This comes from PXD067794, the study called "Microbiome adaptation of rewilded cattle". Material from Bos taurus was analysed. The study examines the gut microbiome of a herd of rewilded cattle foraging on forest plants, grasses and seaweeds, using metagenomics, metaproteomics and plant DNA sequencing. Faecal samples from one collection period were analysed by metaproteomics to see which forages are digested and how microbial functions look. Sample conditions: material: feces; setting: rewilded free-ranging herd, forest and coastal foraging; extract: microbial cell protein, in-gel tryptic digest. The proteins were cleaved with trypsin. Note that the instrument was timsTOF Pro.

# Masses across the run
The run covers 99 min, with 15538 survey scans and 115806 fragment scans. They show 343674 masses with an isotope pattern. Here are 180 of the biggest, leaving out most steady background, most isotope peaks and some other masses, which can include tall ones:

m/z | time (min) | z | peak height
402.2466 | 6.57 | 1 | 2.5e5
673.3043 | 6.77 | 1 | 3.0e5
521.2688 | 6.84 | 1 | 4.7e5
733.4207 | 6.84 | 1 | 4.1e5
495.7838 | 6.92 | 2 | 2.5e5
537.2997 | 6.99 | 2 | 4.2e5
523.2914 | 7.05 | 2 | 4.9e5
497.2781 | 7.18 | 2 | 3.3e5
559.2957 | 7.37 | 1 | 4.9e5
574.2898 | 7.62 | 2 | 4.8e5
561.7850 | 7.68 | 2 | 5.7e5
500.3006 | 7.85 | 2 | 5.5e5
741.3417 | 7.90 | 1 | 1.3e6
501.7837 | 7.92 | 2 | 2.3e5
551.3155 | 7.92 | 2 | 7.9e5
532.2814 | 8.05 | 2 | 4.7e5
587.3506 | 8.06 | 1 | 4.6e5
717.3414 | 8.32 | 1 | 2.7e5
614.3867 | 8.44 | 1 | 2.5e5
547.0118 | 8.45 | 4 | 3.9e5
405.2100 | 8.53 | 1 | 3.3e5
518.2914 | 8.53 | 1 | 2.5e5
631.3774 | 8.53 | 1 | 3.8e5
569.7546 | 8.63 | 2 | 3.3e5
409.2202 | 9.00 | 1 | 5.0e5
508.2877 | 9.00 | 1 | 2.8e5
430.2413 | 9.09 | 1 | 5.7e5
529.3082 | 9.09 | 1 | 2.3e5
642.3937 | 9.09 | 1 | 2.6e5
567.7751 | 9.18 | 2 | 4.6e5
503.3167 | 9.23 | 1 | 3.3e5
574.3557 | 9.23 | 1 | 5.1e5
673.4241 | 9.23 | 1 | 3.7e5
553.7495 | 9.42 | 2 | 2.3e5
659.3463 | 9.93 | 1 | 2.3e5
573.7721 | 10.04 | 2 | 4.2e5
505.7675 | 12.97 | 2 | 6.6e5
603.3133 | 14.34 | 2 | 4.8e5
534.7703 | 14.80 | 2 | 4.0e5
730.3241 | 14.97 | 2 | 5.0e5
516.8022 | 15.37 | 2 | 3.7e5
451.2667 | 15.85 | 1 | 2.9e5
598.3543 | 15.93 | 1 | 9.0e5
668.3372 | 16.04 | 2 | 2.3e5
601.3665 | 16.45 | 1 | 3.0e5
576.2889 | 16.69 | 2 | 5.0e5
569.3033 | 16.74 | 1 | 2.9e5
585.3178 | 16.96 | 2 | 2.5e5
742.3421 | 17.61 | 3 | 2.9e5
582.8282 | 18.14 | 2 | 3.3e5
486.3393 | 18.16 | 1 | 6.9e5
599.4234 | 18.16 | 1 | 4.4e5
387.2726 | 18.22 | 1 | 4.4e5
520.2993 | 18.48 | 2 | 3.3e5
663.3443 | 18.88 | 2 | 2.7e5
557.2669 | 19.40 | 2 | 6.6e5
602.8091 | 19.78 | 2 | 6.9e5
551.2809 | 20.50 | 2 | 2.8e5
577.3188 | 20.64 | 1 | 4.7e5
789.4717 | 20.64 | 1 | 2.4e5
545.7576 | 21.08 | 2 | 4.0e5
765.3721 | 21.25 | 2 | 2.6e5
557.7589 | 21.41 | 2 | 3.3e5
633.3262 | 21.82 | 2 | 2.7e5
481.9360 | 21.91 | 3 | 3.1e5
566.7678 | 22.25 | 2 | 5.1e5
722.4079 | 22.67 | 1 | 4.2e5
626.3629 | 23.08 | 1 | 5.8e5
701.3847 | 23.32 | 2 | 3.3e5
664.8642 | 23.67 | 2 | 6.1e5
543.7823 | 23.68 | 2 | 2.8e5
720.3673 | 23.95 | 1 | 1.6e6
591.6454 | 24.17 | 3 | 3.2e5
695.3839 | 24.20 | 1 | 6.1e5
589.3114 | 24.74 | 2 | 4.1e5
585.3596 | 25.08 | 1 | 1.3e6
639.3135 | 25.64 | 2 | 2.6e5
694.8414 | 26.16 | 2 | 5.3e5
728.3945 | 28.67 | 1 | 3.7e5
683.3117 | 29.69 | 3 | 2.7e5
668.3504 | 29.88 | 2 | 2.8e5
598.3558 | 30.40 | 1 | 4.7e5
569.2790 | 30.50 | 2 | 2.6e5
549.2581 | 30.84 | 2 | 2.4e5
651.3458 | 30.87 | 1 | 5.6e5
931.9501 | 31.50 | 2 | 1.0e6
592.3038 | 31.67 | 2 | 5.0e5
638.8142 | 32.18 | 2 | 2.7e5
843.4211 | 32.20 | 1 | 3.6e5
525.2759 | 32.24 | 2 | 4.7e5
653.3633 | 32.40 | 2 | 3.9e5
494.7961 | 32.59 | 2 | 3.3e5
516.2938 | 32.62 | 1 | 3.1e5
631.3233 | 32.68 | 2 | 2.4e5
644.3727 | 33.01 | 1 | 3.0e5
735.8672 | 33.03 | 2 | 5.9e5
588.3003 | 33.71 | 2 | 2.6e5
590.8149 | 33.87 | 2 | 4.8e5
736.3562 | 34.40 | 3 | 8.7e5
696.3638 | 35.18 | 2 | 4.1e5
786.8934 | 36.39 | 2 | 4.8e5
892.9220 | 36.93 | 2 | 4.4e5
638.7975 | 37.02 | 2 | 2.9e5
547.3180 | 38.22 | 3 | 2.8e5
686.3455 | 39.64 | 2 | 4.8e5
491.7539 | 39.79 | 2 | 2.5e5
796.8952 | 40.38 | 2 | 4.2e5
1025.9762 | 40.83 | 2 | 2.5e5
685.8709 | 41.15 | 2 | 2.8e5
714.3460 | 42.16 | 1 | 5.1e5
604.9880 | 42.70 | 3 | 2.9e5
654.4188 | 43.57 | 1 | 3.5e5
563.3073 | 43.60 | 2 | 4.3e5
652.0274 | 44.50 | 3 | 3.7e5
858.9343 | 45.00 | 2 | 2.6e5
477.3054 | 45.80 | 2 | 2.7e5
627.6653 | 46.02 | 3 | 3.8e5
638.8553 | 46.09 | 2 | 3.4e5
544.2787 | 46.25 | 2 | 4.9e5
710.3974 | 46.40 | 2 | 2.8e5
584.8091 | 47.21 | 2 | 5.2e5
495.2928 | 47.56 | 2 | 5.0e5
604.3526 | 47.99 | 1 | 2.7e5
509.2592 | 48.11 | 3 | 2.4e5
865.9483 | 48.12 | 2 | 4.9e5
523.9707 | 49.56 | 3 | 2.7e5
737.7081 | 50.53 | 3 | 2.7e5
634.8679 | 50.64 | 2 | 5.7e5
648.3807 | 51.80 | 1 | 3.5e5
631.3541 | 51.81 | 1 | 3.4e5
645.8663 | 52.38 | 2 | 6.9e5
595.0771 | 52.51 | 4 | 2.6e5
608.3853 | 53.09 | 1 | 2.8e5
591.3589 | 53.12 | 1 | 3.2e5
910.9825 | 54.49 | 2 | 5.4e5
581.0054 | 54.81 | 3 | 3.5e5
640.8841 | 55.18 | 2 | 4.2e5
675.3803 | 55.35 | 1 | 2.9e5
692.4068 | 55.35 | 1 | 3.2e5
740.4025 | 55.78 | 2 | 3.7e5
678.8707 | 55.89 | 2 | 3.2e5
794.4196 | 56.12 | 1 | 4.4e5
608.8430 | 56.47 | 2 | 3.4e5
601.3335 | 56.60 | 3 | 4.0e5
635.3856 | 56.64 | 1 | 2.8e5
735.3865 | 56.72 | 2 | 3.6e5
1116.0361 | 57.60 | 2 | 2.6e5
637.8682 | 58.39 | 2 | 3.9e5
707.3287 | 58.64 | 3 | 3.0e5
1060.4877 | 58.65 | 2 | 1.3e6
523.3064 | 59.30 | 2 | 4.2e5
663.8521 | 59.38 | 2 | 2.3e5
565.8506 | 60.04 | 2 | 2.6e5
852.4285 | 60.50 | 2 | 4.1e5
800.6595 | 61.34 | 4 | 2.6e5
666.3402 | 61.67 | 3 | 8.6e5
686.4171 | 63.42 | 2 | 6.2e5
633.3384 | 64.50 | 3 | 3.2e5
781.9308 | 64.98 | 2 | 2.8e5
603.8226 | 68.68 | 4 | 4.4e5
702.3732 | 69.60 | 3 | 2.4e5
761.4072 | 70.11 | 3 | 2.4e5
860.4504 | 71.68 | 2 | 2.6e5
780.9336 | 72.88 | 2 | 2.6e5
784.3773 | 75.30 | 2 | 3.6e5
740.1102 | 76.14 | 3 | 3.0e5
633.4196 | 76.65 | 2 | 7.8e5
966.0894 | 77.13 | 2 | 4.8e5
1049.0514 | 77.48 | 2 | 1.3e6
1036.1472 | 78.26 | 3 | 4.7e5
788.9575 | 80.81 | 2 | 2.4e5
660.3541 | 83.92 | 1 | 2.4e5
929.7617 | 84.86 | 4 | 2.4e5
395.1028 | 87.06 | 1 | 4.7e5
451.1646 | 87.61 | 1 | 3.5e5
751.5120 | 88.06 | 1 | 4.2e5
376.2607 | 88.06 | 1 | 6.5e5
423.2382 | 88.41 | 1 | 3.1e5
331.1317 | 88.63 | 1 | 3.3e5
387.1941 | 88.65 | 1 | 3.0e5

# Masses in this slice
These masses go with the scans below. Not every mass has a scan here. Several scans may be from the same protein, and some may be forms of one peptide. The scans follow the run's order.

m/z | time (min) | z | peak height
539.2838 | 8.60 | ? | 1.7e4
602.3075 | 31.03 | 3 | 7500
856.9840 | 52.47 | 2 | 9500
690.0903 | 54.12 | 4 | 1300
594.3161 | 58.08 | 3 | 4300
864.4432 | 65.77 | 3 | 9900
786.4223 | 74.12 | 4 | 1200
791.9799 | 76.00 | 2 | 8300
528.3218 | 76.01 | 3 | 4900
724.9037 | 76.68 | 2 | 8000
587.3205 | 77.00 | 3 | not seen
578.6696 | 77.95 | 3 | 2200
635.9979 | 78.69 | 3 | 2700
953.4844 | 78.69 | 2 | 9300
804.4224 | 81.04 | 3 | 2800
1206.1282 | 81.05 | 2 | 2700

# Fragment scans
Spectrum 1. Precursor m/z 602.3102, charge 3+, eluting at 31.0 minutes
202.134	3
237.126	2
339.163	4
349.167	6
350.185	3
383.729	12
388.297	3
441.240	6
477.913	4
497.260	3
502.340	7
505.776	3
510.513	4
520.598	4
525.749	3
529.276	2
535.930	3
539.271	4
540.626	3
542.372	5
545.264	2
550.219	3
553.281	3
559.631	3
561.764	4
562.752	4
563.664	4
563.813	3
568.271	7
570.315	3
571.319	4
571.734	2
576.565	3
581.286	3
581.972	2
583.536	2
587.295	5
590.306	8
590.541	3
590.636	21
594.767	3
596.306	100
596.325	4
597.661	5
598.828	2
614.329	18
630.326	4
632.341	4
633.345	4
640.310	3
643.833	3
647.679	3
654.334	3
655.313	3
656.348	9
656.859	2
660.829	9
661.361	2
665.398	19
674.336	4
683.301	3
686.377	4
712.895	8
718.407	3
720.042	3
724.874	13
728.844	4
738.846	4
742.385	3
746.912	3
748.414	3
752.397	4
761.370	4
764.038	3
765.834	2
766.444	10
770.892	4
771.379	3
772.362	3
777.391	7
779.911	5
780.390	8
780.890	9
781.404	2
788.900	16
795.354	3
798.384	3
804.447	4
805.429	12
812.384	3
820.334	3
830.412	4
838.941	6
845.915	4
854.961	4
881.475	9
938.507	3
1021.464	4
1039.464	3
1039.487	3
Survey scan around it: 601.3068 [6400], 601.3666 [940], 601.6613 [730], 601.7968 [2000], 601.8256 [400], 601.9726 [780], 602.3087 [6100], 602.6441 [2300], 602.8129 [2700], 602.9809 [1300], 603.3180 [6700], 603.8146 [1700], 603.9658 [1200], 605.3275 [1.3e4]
Matched peaks: y3 at 388.297, y4 at 502.340, y5 at 665.398, y6 at 766.444, y6++ at 383.729, y7 at 881.475, y7++ at 441.240, y9++ at 587.295, y10++ at 660.829, y11++ at 724.874, y12++ at 788.900, b5 at 632.341, b8 at 1039.464, y12-H2O++ at 779.911, y12-NH3++ at 780.390, b3-H2O at 339.163, b5-H2O at 614.329, b6-H2O at 777.391, b8-H2O at 1021.464, b9-H2O++ at 561.764, precursor-H2O+++ at 596.306, y12-NH3++ isotope at 780.890
Candidate sequences: {"EVQKFYEDTYNKLK": "99%"}
From: CD9 antigen (CD9, P30932)

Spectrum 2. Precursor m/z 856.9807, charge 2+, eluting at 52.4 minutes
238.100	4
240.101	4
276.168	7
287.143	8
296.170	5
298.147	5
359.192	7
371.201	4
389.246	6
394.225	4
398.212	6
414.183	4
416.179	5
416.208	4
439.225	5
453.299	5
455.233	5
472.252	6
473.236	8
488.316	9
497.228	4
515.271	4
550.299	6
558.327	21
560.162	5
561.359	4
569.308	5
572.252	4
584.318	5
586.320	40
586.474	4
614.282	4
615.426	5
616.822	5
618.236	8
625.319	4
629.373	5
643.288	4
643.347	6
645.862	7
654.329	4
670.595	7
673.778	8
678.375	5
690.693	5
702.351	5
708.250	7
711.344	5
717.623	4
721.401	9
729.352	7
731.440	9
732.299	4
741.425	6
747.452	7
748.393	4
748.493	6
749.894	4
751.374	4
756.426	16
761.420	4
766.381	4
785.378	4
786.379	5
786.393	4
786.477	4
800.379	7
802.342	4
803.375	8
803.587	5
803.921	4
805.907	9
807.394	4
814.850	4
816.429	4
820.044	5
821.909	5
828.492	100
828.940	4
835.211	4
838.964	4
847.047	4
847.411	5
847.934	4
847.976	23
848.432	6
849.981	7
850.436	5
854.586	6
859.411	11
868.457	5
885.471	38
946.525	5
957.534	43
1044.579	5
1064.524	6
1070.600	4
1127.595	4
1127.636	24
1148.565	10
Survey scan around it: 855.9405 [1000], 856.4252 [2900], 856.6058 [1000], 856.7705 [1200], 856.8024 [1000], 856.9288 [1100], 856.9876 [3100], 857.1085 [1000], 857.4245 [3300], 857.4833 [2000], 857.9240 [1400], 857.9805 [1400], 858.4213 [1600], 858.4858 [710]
Matched peaks: y2 at 276.168, y3 at 389.246, y4 at 488.316, y7 at 731.440, y8 at 828.492, y9 at 957.534, y10 at 1070.600, y11 at 1127.636, y15++ at 721.401, b4 at 359.192, b5 at 416.208, b6 at 473.236, b7 at 586.320, b8 at 643.347, b9 at 756.426, b10 at 885.471, b6-H2O at 455.233, b8-H2O at 625.319, a7 at 558.327, precursor-H2O++ at 847.976
Candidate sequences: {"IGTSGGIGLEPGSVVITR": "99%"}
From: Uridine phosphorylase (UPP1, F1N0Y0)

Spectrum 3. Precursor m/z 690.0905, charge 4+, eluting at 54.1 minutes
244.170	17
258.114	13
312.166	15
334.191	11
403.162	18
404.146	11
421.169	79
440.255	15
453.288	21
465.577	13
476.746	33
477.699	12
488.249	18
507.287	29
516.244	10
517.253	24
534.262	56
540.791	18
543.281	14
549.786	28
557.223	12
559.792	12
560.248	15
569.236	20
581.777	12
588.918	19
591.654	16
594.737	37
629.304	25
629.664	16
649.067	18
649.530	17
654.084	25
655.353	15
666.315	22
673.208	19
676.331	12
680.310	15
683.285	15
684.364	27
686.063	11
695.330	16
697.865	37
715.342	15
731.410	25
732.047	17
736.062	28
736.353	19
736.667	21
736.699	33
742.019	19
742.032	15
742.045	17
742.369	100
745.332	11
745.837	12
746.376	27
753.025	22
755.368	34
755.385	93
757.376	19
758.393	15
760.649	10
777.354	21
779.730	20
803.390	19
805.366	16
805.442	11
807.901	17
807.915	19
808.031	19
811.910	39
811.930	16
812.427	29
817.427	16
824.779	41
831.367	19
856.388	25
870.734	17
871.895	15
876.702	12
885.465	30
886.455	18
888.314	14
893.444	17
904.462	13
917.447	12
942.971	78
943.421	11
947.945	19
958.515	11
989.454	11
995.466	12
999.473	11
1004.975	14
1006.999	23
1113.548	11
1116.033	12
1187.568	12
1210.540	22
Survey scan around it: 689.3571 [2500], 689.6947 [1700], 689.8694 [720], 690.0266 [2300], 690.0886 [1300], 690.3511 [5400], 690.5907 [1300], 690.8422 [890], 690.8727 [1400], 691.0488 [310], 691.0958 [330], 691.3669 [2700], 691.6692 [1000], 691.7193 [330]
Matched peaks: y11++ at 697.865, y11+++ at 465.577, y12++ at 755.385, y13++ at 811.930, y14++ at 885.465, y15++ at 942.971, y16++ at 1006.999, y18+++ at 742.032, y19+++ at 779.730, b3 at 421.169, b4 at 534.262, y12-H2O++ at 746.376, b3-H2O at 403.162, b3-NH3 at 404.146, b4-H2O at 516.244, b7-NH3 at 856.388, internal YIPN at 488.249, internal PNQDFL at 715.342, y13++ isotope at 812.427
Candidate sequences: {"EQYIPNQDFLDSDLLEKNEYRK": "90%"}
From: Arylamine N-acetyltransferase 1 (NAT1, Q1JPA6)

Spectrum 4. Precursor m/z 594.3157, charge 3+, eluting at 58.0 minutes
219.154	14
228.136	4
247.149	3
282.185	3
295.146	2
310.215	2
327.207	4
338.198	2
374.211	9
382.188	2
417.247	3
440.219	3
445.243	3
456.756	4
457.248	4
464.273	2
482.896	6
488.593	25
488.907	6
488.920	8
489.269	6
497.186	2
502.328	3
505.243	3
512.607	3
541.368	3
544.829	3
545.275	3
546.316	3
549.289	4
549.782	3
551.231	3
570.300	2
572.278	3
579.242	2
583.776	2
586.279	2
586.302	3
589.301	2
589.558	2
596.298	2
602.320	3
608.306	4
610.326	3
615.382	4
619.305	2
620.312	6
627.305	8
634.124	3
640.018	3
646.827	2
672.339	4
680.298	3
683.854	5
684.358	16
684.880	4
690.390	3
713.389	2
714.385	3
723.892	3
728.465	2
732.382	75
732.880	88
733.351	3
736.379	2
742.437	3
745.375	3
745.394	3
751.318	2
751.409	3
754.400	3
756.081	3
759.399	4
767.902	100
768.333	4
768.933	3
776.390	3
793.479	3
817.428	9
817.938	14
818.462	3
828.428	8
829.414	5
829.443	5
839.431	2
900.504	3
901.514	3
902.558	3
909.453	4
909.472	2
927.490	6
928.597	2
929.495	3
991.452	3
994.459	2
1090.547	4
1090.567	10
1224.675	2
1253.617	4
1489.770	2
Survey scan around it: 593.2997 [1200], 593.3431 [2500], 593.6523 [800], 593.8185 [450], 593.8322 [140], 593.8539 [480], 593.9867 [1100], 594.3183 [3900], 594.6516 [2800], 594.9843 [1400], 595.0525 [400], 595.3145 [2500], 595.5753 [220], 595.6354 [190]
Matched peaks: y3 at 457.248, y4 at 586.279, y5 at 714.385, y6 at 828.428, y7 at 927.490, y8 at 1090.547, y9 at 1253.617, y9++ at 627.305, y10++ at 683.854, y11++ at 732.382, y11+++ at 488.593, y12++ at 767.902, y13++ at 817.428, y3-NH3 at 440.219, y7-H2O at 909.472, y12-NH3++ at 759.399, a2 at 219.154, internal APLY at 445.243, y11++ isotope at 732.880
Candidate sequences: {"FVAPLYYVNKEYFK": "99%"}
From: Sulfate transporter (SLC26A2, Q9BEG8)

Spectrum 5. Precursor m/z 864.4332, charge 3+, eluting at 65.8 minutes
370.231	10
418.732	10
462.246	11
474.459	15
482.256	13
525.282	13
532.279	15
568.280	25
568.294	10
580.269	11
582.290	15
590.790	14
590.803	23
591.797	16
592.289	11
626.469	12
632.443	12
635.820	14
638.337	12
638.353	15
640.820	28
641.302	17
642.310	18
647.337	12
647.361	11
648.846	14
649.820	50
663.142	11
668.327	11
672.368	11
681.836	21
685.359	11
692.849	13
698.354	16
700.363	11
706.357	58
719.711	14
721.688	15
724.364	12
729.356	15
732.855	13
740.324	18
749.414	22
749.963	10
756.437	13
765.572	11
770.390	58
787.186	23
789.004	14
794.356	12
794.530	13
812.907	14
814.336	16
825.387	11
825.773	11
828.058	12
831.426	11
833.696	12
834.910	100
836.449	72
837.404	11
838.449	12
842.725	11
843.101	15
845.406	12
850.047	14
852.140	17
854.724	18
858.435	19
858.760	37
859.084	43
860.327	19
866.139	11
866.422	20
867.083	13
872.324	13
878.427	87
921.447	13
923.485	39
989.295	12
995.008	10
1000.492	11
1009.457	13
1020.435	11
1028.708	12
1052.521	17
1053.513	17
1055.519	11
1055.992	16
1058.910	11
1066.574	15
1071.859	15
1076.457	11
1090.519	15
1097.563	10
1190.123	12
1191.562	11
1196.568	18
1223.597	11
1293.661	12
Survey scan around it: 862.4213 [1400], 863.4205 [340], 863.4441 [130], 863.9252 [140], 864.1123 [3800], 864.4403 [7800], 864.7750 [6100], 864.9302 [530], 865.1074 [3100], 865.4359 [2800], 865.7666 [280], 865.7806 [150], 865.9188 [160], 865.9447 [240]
Matched peaks: y4 at 482.256, y8 at 836.449, y8++ at 418.732, y9 at 923.485, y9++ at 462.246, y10 at 1052.521, y11++ at 590.790, y12 at 1293.661, y12++ at 647.337, b10++ at 568.280, b11++ at 649.820, b12++ at 706.357, b13++ at 770.390, b14++ at 834.910, b15++ at 878.427, b19++ at 1055.519, y11-NH3++ at 582.290, y12-H2O++ at 638.337, b11-H2O++ at 640.820, b11-NH3++ at 641.302, precursor-H2O+++ at 858.435, precursor-NH3+++ at 858.760
Candidate sequences: {"TIKDFESVNTYLQESPASVFTSK": "90%"}
From: Arylamine N-acetyltransferase 1 (NAT1, Q1JPA6)

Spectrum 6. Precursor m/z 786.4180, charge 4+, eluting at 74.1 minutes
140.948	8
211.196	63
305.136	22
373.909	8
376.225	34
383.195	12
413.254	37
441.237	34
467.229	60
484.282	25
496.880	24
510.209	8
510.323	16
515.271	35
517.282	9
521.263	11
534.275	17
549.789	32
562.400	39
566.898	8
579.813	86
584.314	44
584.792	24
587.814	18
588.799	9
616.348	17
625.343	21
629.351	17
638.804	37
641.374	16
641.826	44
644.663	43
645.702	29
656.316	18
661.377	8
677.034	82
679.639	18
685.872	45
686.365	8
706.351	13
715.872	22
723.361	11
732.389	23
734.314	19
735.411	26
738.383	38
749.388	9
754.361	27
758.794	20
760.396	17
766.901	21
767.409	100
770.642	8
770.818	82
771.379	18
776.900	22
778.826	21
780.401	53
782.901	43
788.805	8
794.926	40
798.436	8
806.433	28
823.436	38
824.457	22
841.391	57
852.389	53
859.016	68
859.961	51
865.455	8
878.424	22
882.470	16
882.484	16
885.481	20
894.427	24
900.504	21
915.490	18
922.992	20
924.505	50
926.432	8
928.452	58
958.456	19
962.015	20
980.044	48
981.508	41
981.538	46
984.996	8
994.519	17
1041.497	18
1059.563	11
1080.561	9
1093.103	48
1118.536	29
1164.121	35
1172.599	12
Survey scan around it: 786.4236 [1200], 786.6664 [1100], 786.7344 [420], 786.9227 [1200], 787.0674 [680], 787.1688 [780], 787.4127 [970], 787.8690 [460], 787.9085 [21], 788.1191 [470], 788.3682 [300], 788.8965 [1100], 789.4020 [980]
Matched peaks: nothing assigned
Candidate sequences: unknown

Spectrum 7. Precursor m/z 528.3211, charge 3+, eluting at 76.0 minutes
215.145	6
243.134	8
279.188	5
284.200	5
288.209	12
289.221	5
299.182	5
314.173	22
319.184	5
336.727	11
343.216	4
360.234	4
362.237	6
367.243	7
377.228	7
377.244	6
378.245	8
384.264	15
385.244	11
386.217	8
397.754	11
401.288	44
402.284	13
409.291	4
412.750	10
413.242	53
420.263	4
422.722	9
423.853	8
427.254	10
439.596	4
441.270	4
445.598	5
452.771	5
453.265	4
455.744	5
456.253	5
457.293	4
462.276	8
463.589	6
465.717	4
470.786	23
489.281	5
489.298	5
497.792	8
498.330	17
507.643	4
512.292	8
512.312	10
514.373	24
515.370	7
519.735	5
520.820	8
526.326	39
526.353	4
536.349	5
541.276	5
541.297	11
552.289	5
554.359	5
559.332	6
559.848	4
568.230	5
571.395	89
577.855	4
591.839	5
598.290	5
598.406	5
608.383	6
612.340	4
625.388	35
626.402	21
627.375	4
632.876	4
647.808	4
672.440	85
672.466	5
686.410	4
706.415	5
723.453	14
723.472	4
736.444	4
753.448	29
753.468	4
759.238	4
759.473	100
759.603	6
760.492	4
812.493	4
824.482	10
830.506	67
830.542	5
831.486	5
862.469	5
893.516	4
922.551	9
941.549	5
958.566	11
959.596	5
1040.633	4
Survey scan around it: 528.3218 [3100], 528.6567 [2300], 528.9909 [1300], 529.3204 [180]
Matched peaks: y3 at 401.288, y4 at 514.373, y5 at 571.395, y6 at 672.440, y6++ at 336.727, y7 at 759.473, y8 at 830.506, y9 at 958.566, b3 at 284.200, b4 at 413.242, b5 at 526.326, b6 at 625.388, b7 at 753.448, b8 at 824.482, y3-NH3 at 384.264, y5-NH3 at 554.359, y8-H2O at 812.493, y9-NH3 at 941.549, y9-H2O++ at 470.786, b9-H2O at 893.516, a4 at 385.244, a5 at 498.330, internal EL at 243.134, internal LAE at 314.173, internal LAEL at 427.254
Candidate sequences: {"VLAELVQASTGLLIR": "99%"}
From: Ectonucleoside triphosphate diphosphohydrolase 8 (ENTPD8, A0JND9)

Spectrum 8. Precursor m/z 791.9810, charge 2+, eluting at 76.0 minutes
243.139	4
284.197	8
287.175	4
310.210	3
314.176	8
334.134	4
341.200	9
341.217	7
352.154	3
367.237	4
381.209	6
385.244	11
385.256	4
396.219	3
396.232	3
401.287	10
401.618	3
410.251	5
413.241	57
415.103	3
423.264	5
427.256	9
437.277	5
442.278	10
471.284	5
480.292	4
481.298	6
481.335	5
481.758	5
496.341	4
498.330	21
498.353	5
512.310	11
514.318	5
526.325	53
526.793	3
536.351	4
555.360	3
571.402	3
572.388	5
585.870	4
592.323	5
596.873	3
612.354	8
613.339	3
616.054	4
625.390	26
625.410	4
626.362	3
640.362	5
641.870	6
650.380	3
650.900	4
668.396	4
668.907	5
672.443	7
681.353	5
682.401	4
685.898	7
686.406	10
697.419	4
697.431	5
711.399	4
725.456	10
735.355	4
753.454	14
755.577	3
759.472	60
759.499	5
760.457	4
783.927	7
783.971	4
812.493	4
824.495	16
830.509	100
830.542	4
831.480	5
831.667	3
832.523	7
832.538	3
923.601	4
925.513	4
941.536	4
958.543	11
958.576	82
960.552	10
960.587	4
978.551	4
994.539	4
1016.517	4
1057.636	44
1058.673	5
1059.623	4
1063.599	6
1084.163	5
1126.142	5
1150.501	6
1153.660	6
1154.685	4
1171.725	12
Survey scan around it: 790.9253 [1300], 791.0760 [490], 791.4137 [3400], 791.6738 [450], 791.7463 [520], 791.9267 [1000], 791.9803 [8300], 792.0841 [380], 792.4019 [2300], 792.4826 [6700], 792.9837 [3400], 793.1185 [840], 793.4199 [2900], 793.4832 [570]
Same neutral mass as scan 7, in a different charge state and at about the same time. Recurring here: that scan's b7, b8, y3, y5, y6, y7, y8 and y9.
Matched peaks: y3 at 401.287, y5 at 571.402, y6 at 672.443, y7 at 759.472, y8 at 830.509, y9 at 958.576, y10 at 1057.636, y11++ at 585.870, y12++ at 650.380, y13++ at 685.898, b3 at 284.197, b4 at 413.241, b5 at 526.325, b6 at 625.390, b7 at 753.454, b8 at 824.495, y8-H2O at 812.493, y9-NH3 at 941.536, y12-NH3++ at 641.870, a4 at 385.244, a5 at 498.330, a7 at 725.456, internal LVQ at 341.217, internal LAEL at 427.256
Candidate sequences: {"VLAELVQASTGLLIR": "99%"}
From: Ectonucleoside triphosphate diphosphohydrolase 8 (ENTPD8, A0JND9)

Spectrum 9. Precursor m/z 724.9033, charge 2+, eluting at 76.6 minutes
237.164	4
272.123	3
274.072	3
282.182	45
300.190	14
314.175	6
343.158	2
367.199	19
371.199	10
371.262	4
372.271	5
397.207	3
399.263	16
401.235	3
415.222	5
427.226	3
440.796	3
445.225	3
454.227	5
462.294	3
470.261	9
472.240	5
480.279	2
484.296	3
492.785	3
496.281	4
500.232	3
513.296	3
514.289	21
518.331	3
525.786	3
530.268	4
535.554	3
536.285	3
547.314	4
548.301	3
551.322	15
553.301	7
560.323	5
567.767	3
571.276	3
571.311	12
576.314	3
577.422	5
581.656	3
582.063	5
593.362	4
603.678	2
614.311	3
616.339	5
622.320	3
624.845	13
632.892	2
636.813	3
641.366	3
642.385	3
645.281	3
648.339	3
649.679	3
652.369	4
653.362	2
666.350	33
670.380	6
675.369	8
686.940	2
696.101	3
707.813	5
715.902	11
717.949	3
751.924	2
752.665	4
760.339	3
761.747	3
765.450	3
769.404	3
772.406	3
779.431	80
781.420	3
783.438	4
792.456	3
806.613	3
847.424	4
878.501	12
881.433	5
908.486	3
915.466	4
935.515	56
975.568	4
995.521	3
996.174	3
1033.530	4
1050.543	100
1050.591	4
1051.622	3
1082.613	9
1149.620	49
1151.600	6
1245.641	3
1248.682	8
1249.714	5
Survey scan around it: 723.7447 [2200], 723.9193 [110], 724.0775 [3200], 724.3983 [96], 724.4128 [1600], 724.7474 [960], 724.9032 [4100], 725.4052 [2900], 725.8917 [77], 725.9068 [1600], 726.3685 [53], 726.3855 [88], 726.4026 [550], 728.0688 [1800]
Matched peaks: y3 at 367.199, y4 at 480.279, y5 at 551.322, y6 at 666.350, y7 at 779.431, y8 at 878.501, y9 at 935.515, y10 at 1050.543, y10++ at 525.786, y11 at 1149.620, y12 at 1248.682, y12++ at 624.845, y13++ at 675.369, b3 at 300.190, b4 at 399.263, b5 at 514.289, b6 at 571.311, b7 at 670.380, b11 at 1082.613, y6-H2O at 648.339, y10-NH3 at 1033.530, y12-NH3++ at 616.339, b3-H2O at 282.182, b5-H2O at 496.281, b6-H2O at 553.301, b7-H2O at 652.369, b8-H2O at 765.450, a7 at 642.385, precursor-H2O++ at 715.902, internal VDG at 272.123, internal VVD at 314.175, internal TVVD at 415.222
Candidate sequences: {"VTVVDGVLDALYGK": "99%"}
From: Apoptosis-associated speck-like protein containing a CARD (PYCARD, F1MQF6)

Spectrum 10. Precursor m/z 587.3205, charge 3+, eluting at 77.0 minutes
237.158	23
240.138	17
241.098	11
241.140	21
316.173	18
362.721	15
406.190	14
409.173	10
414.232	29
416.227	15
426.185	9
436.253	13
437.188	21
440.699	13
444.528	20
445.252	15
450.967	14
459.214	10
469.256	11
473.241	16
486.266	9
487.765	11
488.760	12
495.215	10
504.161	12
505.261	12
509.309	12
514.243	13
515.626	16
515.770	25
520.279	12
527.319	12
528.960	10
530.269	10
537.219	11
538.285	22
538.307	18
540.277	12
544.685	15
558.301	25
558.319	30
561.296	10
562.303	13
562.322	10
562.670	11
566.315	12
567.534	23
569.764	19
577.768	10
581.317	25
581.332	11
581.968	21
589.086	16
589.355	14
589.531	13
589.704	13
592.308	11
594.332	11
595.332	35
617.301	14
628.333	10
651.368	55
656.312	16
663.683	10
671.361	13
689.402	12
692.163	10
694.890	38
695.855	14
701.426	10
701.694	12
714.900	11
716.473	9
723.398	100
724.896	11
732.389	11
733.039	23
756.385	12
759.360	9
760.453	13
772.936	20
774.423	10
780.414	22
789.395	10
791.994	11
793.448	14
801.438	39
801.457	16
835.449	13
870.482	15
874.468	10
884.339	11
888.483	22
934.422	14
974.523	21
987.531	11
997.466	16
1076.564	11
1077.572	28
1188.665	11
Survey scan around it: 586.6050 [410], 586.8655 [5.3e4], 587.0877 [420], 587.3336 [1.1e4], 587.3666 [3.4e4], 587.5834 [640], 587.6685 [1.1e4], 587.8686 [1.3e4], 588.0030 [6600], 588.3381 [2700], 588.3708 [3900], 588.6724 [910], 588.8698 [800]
Matched peaks: y4 at 558.319, y7 at 974.523, y7++ at 487.765, y8++ at 538.285, y9 at 1188.665, y10++ at 651.368, y11++ at 694.890, y12++ at 723.398, y13++ at 772.936, y13+++ at 515.626, y14++ at 801.438, b6 at 459.214, precursor-H2O+++ at 581.317
Candidate sequences: {"SAGVGSLITTW(+15.99)LHVFR": "70%"}
From: Sulfate transporter (SLC26A2, Q9BEG8), if the peptide is right

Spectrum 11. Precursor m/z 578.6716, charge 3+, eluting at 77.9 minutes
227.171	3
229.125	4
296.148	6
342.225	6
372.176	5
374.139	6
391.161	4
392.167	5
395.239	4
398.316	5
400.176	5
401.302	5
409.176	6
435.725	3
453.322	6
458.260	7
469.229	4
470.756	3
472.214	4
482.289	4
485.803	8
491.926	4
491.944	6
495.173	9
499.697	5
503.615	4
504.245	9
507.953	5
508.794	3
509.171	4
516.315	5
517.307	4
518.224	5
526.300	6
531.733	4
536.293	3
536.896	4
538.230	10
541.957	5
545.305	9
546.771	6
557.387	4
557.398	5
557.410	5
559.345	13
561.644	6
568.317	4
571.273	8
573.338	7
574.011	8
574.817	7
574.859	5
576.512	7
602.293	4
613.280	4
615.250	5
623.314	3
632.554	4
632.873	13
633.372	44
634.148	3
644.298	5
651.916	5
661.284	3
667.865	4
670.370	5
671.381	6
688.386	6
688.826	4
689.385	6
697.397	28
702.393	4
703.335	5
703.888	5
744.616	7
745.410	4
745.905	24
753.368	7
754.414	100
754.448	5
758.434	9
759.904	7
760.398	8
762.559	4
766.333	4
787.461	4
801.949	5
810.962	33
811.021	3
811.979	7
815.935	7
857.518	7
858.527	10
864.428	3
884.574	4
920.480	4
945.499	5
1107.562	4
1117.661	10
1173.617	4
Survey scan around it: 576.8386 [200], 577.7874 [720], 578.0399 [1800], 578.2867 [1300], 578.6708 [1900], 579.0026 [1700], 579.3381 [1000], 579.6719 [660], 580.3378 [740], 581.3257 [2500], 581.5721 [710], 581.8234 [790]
Matched peaks: y4 at 516.315, y7 at 857.518, y8++ at 485.803, y9 at 1117.661, y9++ at 559.345, y10++ at 632.873, y11++ at 697.397, y12++ at 754.414, y13++ at 810.962, y11-H2O++ at 688.386, y12-H2O++ at 745.410, y12-NH3++ at 745.905, y13-H2O++ at 801.949, internal NEF at 391.161, internal LNEF at 504.245, internal NEFF at 538.230
Candidate sequences: {"LLNEFFLNVKDLLR": "99%"}
From: Cysteine--tRNA ligase, cytoplasmic (CARS1, A0AAF6DLF4)

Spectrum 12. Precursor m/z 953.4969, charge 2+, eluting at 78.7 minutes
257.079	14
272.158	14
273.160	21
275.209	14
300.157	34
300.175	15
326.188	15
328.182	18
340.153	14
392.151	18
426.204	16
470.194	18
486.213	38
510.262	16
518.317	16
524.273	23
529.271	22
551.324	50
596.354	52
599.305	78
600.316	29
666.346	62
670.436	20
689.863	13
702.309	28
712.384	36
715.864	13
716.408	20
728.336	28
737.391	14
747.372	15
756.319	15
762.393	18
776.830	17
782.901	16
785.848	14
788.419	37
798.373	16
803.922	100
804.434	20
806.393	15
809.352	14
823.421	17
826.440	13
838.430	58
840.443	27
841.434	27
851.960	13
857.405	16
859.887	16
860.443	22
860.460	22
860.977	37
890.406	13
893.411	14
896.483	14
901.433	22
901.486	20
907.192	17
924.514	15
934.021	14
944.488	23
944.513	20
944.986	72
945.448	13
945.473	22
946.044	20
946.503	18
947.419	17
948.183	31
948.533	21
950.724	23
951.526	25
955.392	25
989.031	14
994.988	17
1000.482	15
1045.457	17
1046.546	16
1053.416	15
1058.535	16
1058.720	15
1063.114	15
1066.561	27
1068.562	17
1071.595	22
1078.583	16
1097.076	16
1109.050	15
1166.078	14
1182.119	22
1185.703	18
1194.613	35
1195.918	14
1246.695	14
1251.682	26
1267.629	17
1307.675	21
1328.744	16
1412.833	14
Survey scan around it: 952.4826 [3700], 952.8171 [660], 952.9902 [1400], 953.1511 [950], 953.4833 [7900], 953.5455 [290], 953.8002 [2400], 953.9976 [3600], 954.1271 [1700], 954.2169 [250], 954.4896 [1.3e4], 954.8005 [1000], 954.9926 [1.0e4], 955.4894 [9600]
Matched peaks: y2 at 275.209, y4 at 551.324, y5 at 666.346, y6 at 737.391, y7 at 838.430, y8 at 951.526, y10 at 1194.613, y11 at 1307.675, y12++ at 689.863, y13++ at 747.372, y14++ at 803.922, y15++ at 860.460, b3 at 300.157, b6 at 599.305, b7 at 712.384, b8 at 841.434, b10 at 1068.562, y9-H2O++ at 524.273, y15-NH3++ at 851.960, b5-H2O at 510.262, b8-H2O at 823.421, a3 at 272.158, precursor-H2O++ at 944.488, precursor-NH3++ at 944.986
Candidate sequences: {"DAILDALENLTADEFKK": "99%"}
From: Apoptosis-associated speck-like protein containing a CARD (PYCARD, F1MQF6)

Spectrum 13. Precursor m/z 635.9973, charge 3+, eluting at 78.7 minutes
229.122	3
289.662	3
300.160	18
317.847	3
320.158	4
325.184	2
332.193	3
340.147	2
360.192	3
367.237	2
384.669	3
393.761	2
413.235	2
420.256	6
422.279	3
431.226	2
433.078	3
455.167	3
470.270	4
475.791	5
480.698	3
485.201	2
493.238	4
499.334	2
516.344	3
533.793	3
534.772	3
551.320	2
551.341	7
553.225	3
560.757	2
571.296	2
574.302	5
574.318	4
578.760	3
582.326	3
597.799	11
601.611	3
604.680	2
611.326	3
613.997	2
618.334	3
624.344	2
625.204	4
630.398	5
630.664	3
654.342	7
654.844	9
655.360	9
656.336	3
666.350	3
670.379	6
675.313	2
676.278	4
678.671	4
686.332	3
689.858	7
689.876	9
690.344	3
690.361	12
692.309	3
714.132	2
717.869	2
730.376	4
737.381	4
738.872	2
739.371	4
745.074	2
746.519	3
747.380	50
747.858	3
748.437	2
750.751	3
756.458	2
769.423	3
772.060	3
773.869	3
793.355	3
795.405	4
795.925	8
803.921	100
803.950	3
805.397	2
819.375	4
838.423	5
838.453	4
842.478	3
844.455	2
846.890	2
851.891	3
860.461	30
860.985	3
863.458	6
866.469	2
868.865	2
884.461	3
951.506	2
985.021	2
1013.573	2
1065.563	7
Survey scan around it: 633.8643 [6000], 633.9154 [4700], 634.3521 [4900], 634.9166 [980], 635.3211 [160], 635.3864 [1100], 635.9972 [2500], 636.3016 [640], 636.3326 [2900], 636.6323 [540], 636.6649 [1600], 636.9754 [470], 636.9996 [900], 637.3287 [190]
Same neutral mass as scan 12, in a different charge state and at about the same time. Shared peaks include that scan's y5, y6, y7, y8, y12++, y13++, y14++ and y15++.
Matched peaks: y3 at 422.279, y4 at 551.320, y5 at 666.350, y6 at 737.381, y7 at 838.423, y8 at 951.506, y9 at 1065.563, y10++ at 597.799, y11++ at 654.342, y12++ at 689.858, y13++ at 747.380, y14++ at 803.921, y15++ at 860.461, b3 at 300.160, b4 at 413.235, y6-H2O++ at 360.192, y13-NH3++ at 738.872, y14-NH3++ at 795.405, y11++ isotope at 654.844, y12++ isotope at 690.361
Candidate sequences: {"DAILDALENLTADEFKK": "99%"}
From: Apoptosis-associated speck-like protein containing a CARD (PYCARD, F1MQF6)

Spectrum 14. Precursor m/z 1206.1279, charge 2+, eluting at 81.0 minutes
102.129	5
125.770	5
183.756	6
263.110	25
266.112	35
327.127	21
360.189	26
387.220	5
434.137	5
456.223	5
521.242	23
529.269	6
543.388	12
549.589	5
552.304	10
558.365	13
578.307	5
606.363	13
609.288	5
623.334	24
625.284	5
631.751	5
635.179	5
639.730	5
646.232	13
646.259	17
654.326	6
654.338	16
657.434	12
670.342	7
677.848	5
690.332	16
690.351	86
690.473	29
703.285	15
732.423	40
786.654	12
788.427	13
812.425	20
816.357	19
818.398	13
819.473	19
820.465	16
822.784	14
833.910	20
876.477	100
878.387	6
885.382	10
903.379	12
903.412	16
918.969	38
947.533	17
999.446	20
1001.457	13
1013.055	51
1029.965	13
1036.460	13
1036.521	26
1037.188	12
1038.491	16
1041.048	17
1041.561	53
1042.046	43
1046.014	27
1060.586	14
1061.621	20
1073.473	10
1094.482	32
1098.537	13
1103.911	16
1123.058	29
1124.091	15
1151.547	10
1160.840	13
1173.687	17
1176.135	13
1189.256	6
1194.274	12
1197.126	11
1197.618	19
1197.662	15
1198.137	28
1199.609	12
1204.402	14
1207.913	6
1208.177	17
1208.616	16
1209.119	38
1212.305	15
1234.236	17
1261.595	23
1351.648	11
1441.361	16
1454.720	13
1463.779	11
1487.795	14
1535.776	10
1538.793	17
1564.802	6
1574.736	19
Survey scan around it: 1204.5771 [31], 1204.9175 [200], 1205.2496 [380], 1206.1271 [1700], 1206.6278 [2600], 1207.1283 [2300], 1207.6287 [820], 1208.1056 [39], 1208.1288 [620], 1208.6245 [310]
Matched peaks: y4 at 552.304, y5 at 623.334, y7 at 819.473, y8 at 876.477, y9 at 947.533, y10 at 1060.586, y11 at 1173.687, y19++ at 1041.048, b7 at 690.351, b8 at 818.398, b10 at 1036.521, b11 at 1151.547, b13 at 1351.648, b15 at 1535.776, y15-H2O++ at 788.427, precursor-H2O++ at 1197.126, precursor-NH3++ at 1197.618, internal PYV at 360.189
Candidate sequences: {"AGTTPYVQAFDSLLAGPVAEYLK": "99%"}
From: Adenylyl cyclase-associated protein 1 (CAP1, Q3SYV4)

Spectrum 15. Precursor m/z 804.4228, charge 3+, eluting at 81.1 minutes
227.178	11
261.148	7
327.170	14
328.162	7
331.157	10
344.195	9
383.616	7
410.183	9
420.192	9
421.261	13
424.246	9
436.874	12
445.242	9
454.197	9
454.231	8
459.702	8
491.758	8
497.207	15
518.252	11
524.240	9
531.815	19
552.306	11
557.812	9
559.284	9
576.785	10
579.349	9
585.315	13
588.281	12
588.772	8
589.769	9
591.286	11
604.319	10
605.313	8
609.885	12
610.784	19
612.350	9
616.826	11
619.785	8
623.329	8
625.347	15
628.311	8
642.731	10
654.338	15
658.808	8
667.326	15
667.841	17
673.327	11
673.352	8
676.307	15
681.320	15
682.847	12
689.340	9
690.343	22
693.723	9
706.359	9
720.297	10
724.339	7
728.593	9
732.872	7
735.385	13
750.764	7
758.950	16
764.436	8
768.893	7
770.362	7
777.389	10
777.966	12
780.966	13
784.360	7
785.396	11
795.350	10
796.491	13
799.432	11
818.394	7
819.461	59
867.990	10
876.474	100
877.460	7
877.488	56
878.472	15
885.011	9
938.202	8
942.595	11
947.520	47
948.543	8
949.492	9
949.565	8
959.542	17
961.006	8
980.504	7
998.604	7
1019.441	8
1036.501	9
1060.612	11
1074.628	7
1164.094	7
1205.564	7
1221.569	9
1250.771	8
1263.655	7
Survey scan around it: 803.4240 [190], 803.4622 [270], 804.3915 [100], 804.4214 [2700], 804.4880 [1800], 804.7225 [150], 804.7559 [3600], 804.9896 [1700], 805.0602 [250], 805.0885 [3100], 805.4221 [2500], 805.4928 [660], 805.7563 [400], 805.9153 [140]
The same neutral mass as scan 14, in a different charge state and at about the same time. Shared peaks include that scan's b7, b8, b10, y4, y5, y7, y8 and y9.
Matched peaks: y4 at 552.306, y5 at 623.329, y7 at 819.461, y8 at 876.474, y9 at 947.520, y10 at 1060.612, b4 at 331.157, b6 at 591.286, b7 at 690.343, b8 at 818.394, b10 at 1036.501, internal PYVQA at 559.284, internal PVAEYL at 673.352
Candidate sequences: {"AGTTPYVQAFDSLLAGPVAEYLK": "99%"}
From: Adenylyl cyclase-associated protein 1 (CAP1, Q3SYV4)

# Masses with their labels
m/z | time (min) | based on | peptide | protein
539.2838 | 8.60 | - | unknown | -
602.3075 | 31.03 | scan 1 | EVQKFYEDTYNKLK | CD9
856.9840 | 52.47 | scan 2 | IGTSGGIGLEPGSVVITR | UPP1
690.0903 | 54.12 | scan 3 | EQYIPNQDFLDSDLLEKNEYRK | NAT1
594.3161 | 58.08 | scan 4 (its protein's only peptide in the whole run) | FVAPLYYVNKEYFK | SLC26A2 (rests on one peptide)
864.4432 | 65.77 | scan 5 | TIKDFESVNTYLQESPASVFTSK | NAT1
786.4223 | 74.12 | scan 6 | unknown | -
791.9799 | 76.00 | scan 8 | VLAELVQASTGLLIR | ENTPD8
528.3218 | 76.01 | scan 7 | VLAELVQASTGLLIR | ENTPD8
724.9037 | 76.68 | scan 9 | VTVVDGVLDALYGK | PYCARD
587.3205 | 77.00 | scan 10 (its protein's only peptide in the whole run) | SAGVGSLITTW(+15.99)LHVFR (uncertain) | SLC26A2, if the peptide is right (rests on one peptide)
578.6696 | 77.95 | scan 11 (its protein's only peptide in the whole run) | LLNEFFLNVKDLLR | CARS1 (rests on one peptide)
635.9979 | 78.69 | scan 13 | DAILDALENLTADEFKK | PYCARD
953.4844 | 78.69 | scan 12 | DAILDALENLTADEFKK | PYCARD
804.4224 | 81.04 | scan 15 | AGTTPYVQAFDSLLAGPVAEYLK | CAP1
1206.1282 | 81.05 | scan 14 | AGTTPYVQAFDSLLAGPVAEYLK | CAP1

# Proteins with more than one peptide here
- Scans 3 and 5: 2 peptides of Arylamine N-acetyltransferase 1 (NAT1, Q1JPA6). These scans cover residues 167-188 and 198-220 of its 290 residues.
- Scans 9, 12 and 13: 2 peptides of Apoptosis-associated speck-like protein containing a CARD (PYCARD, F1MQF6). These scans cover residues 6-22 and 126-139 of its 195 residues.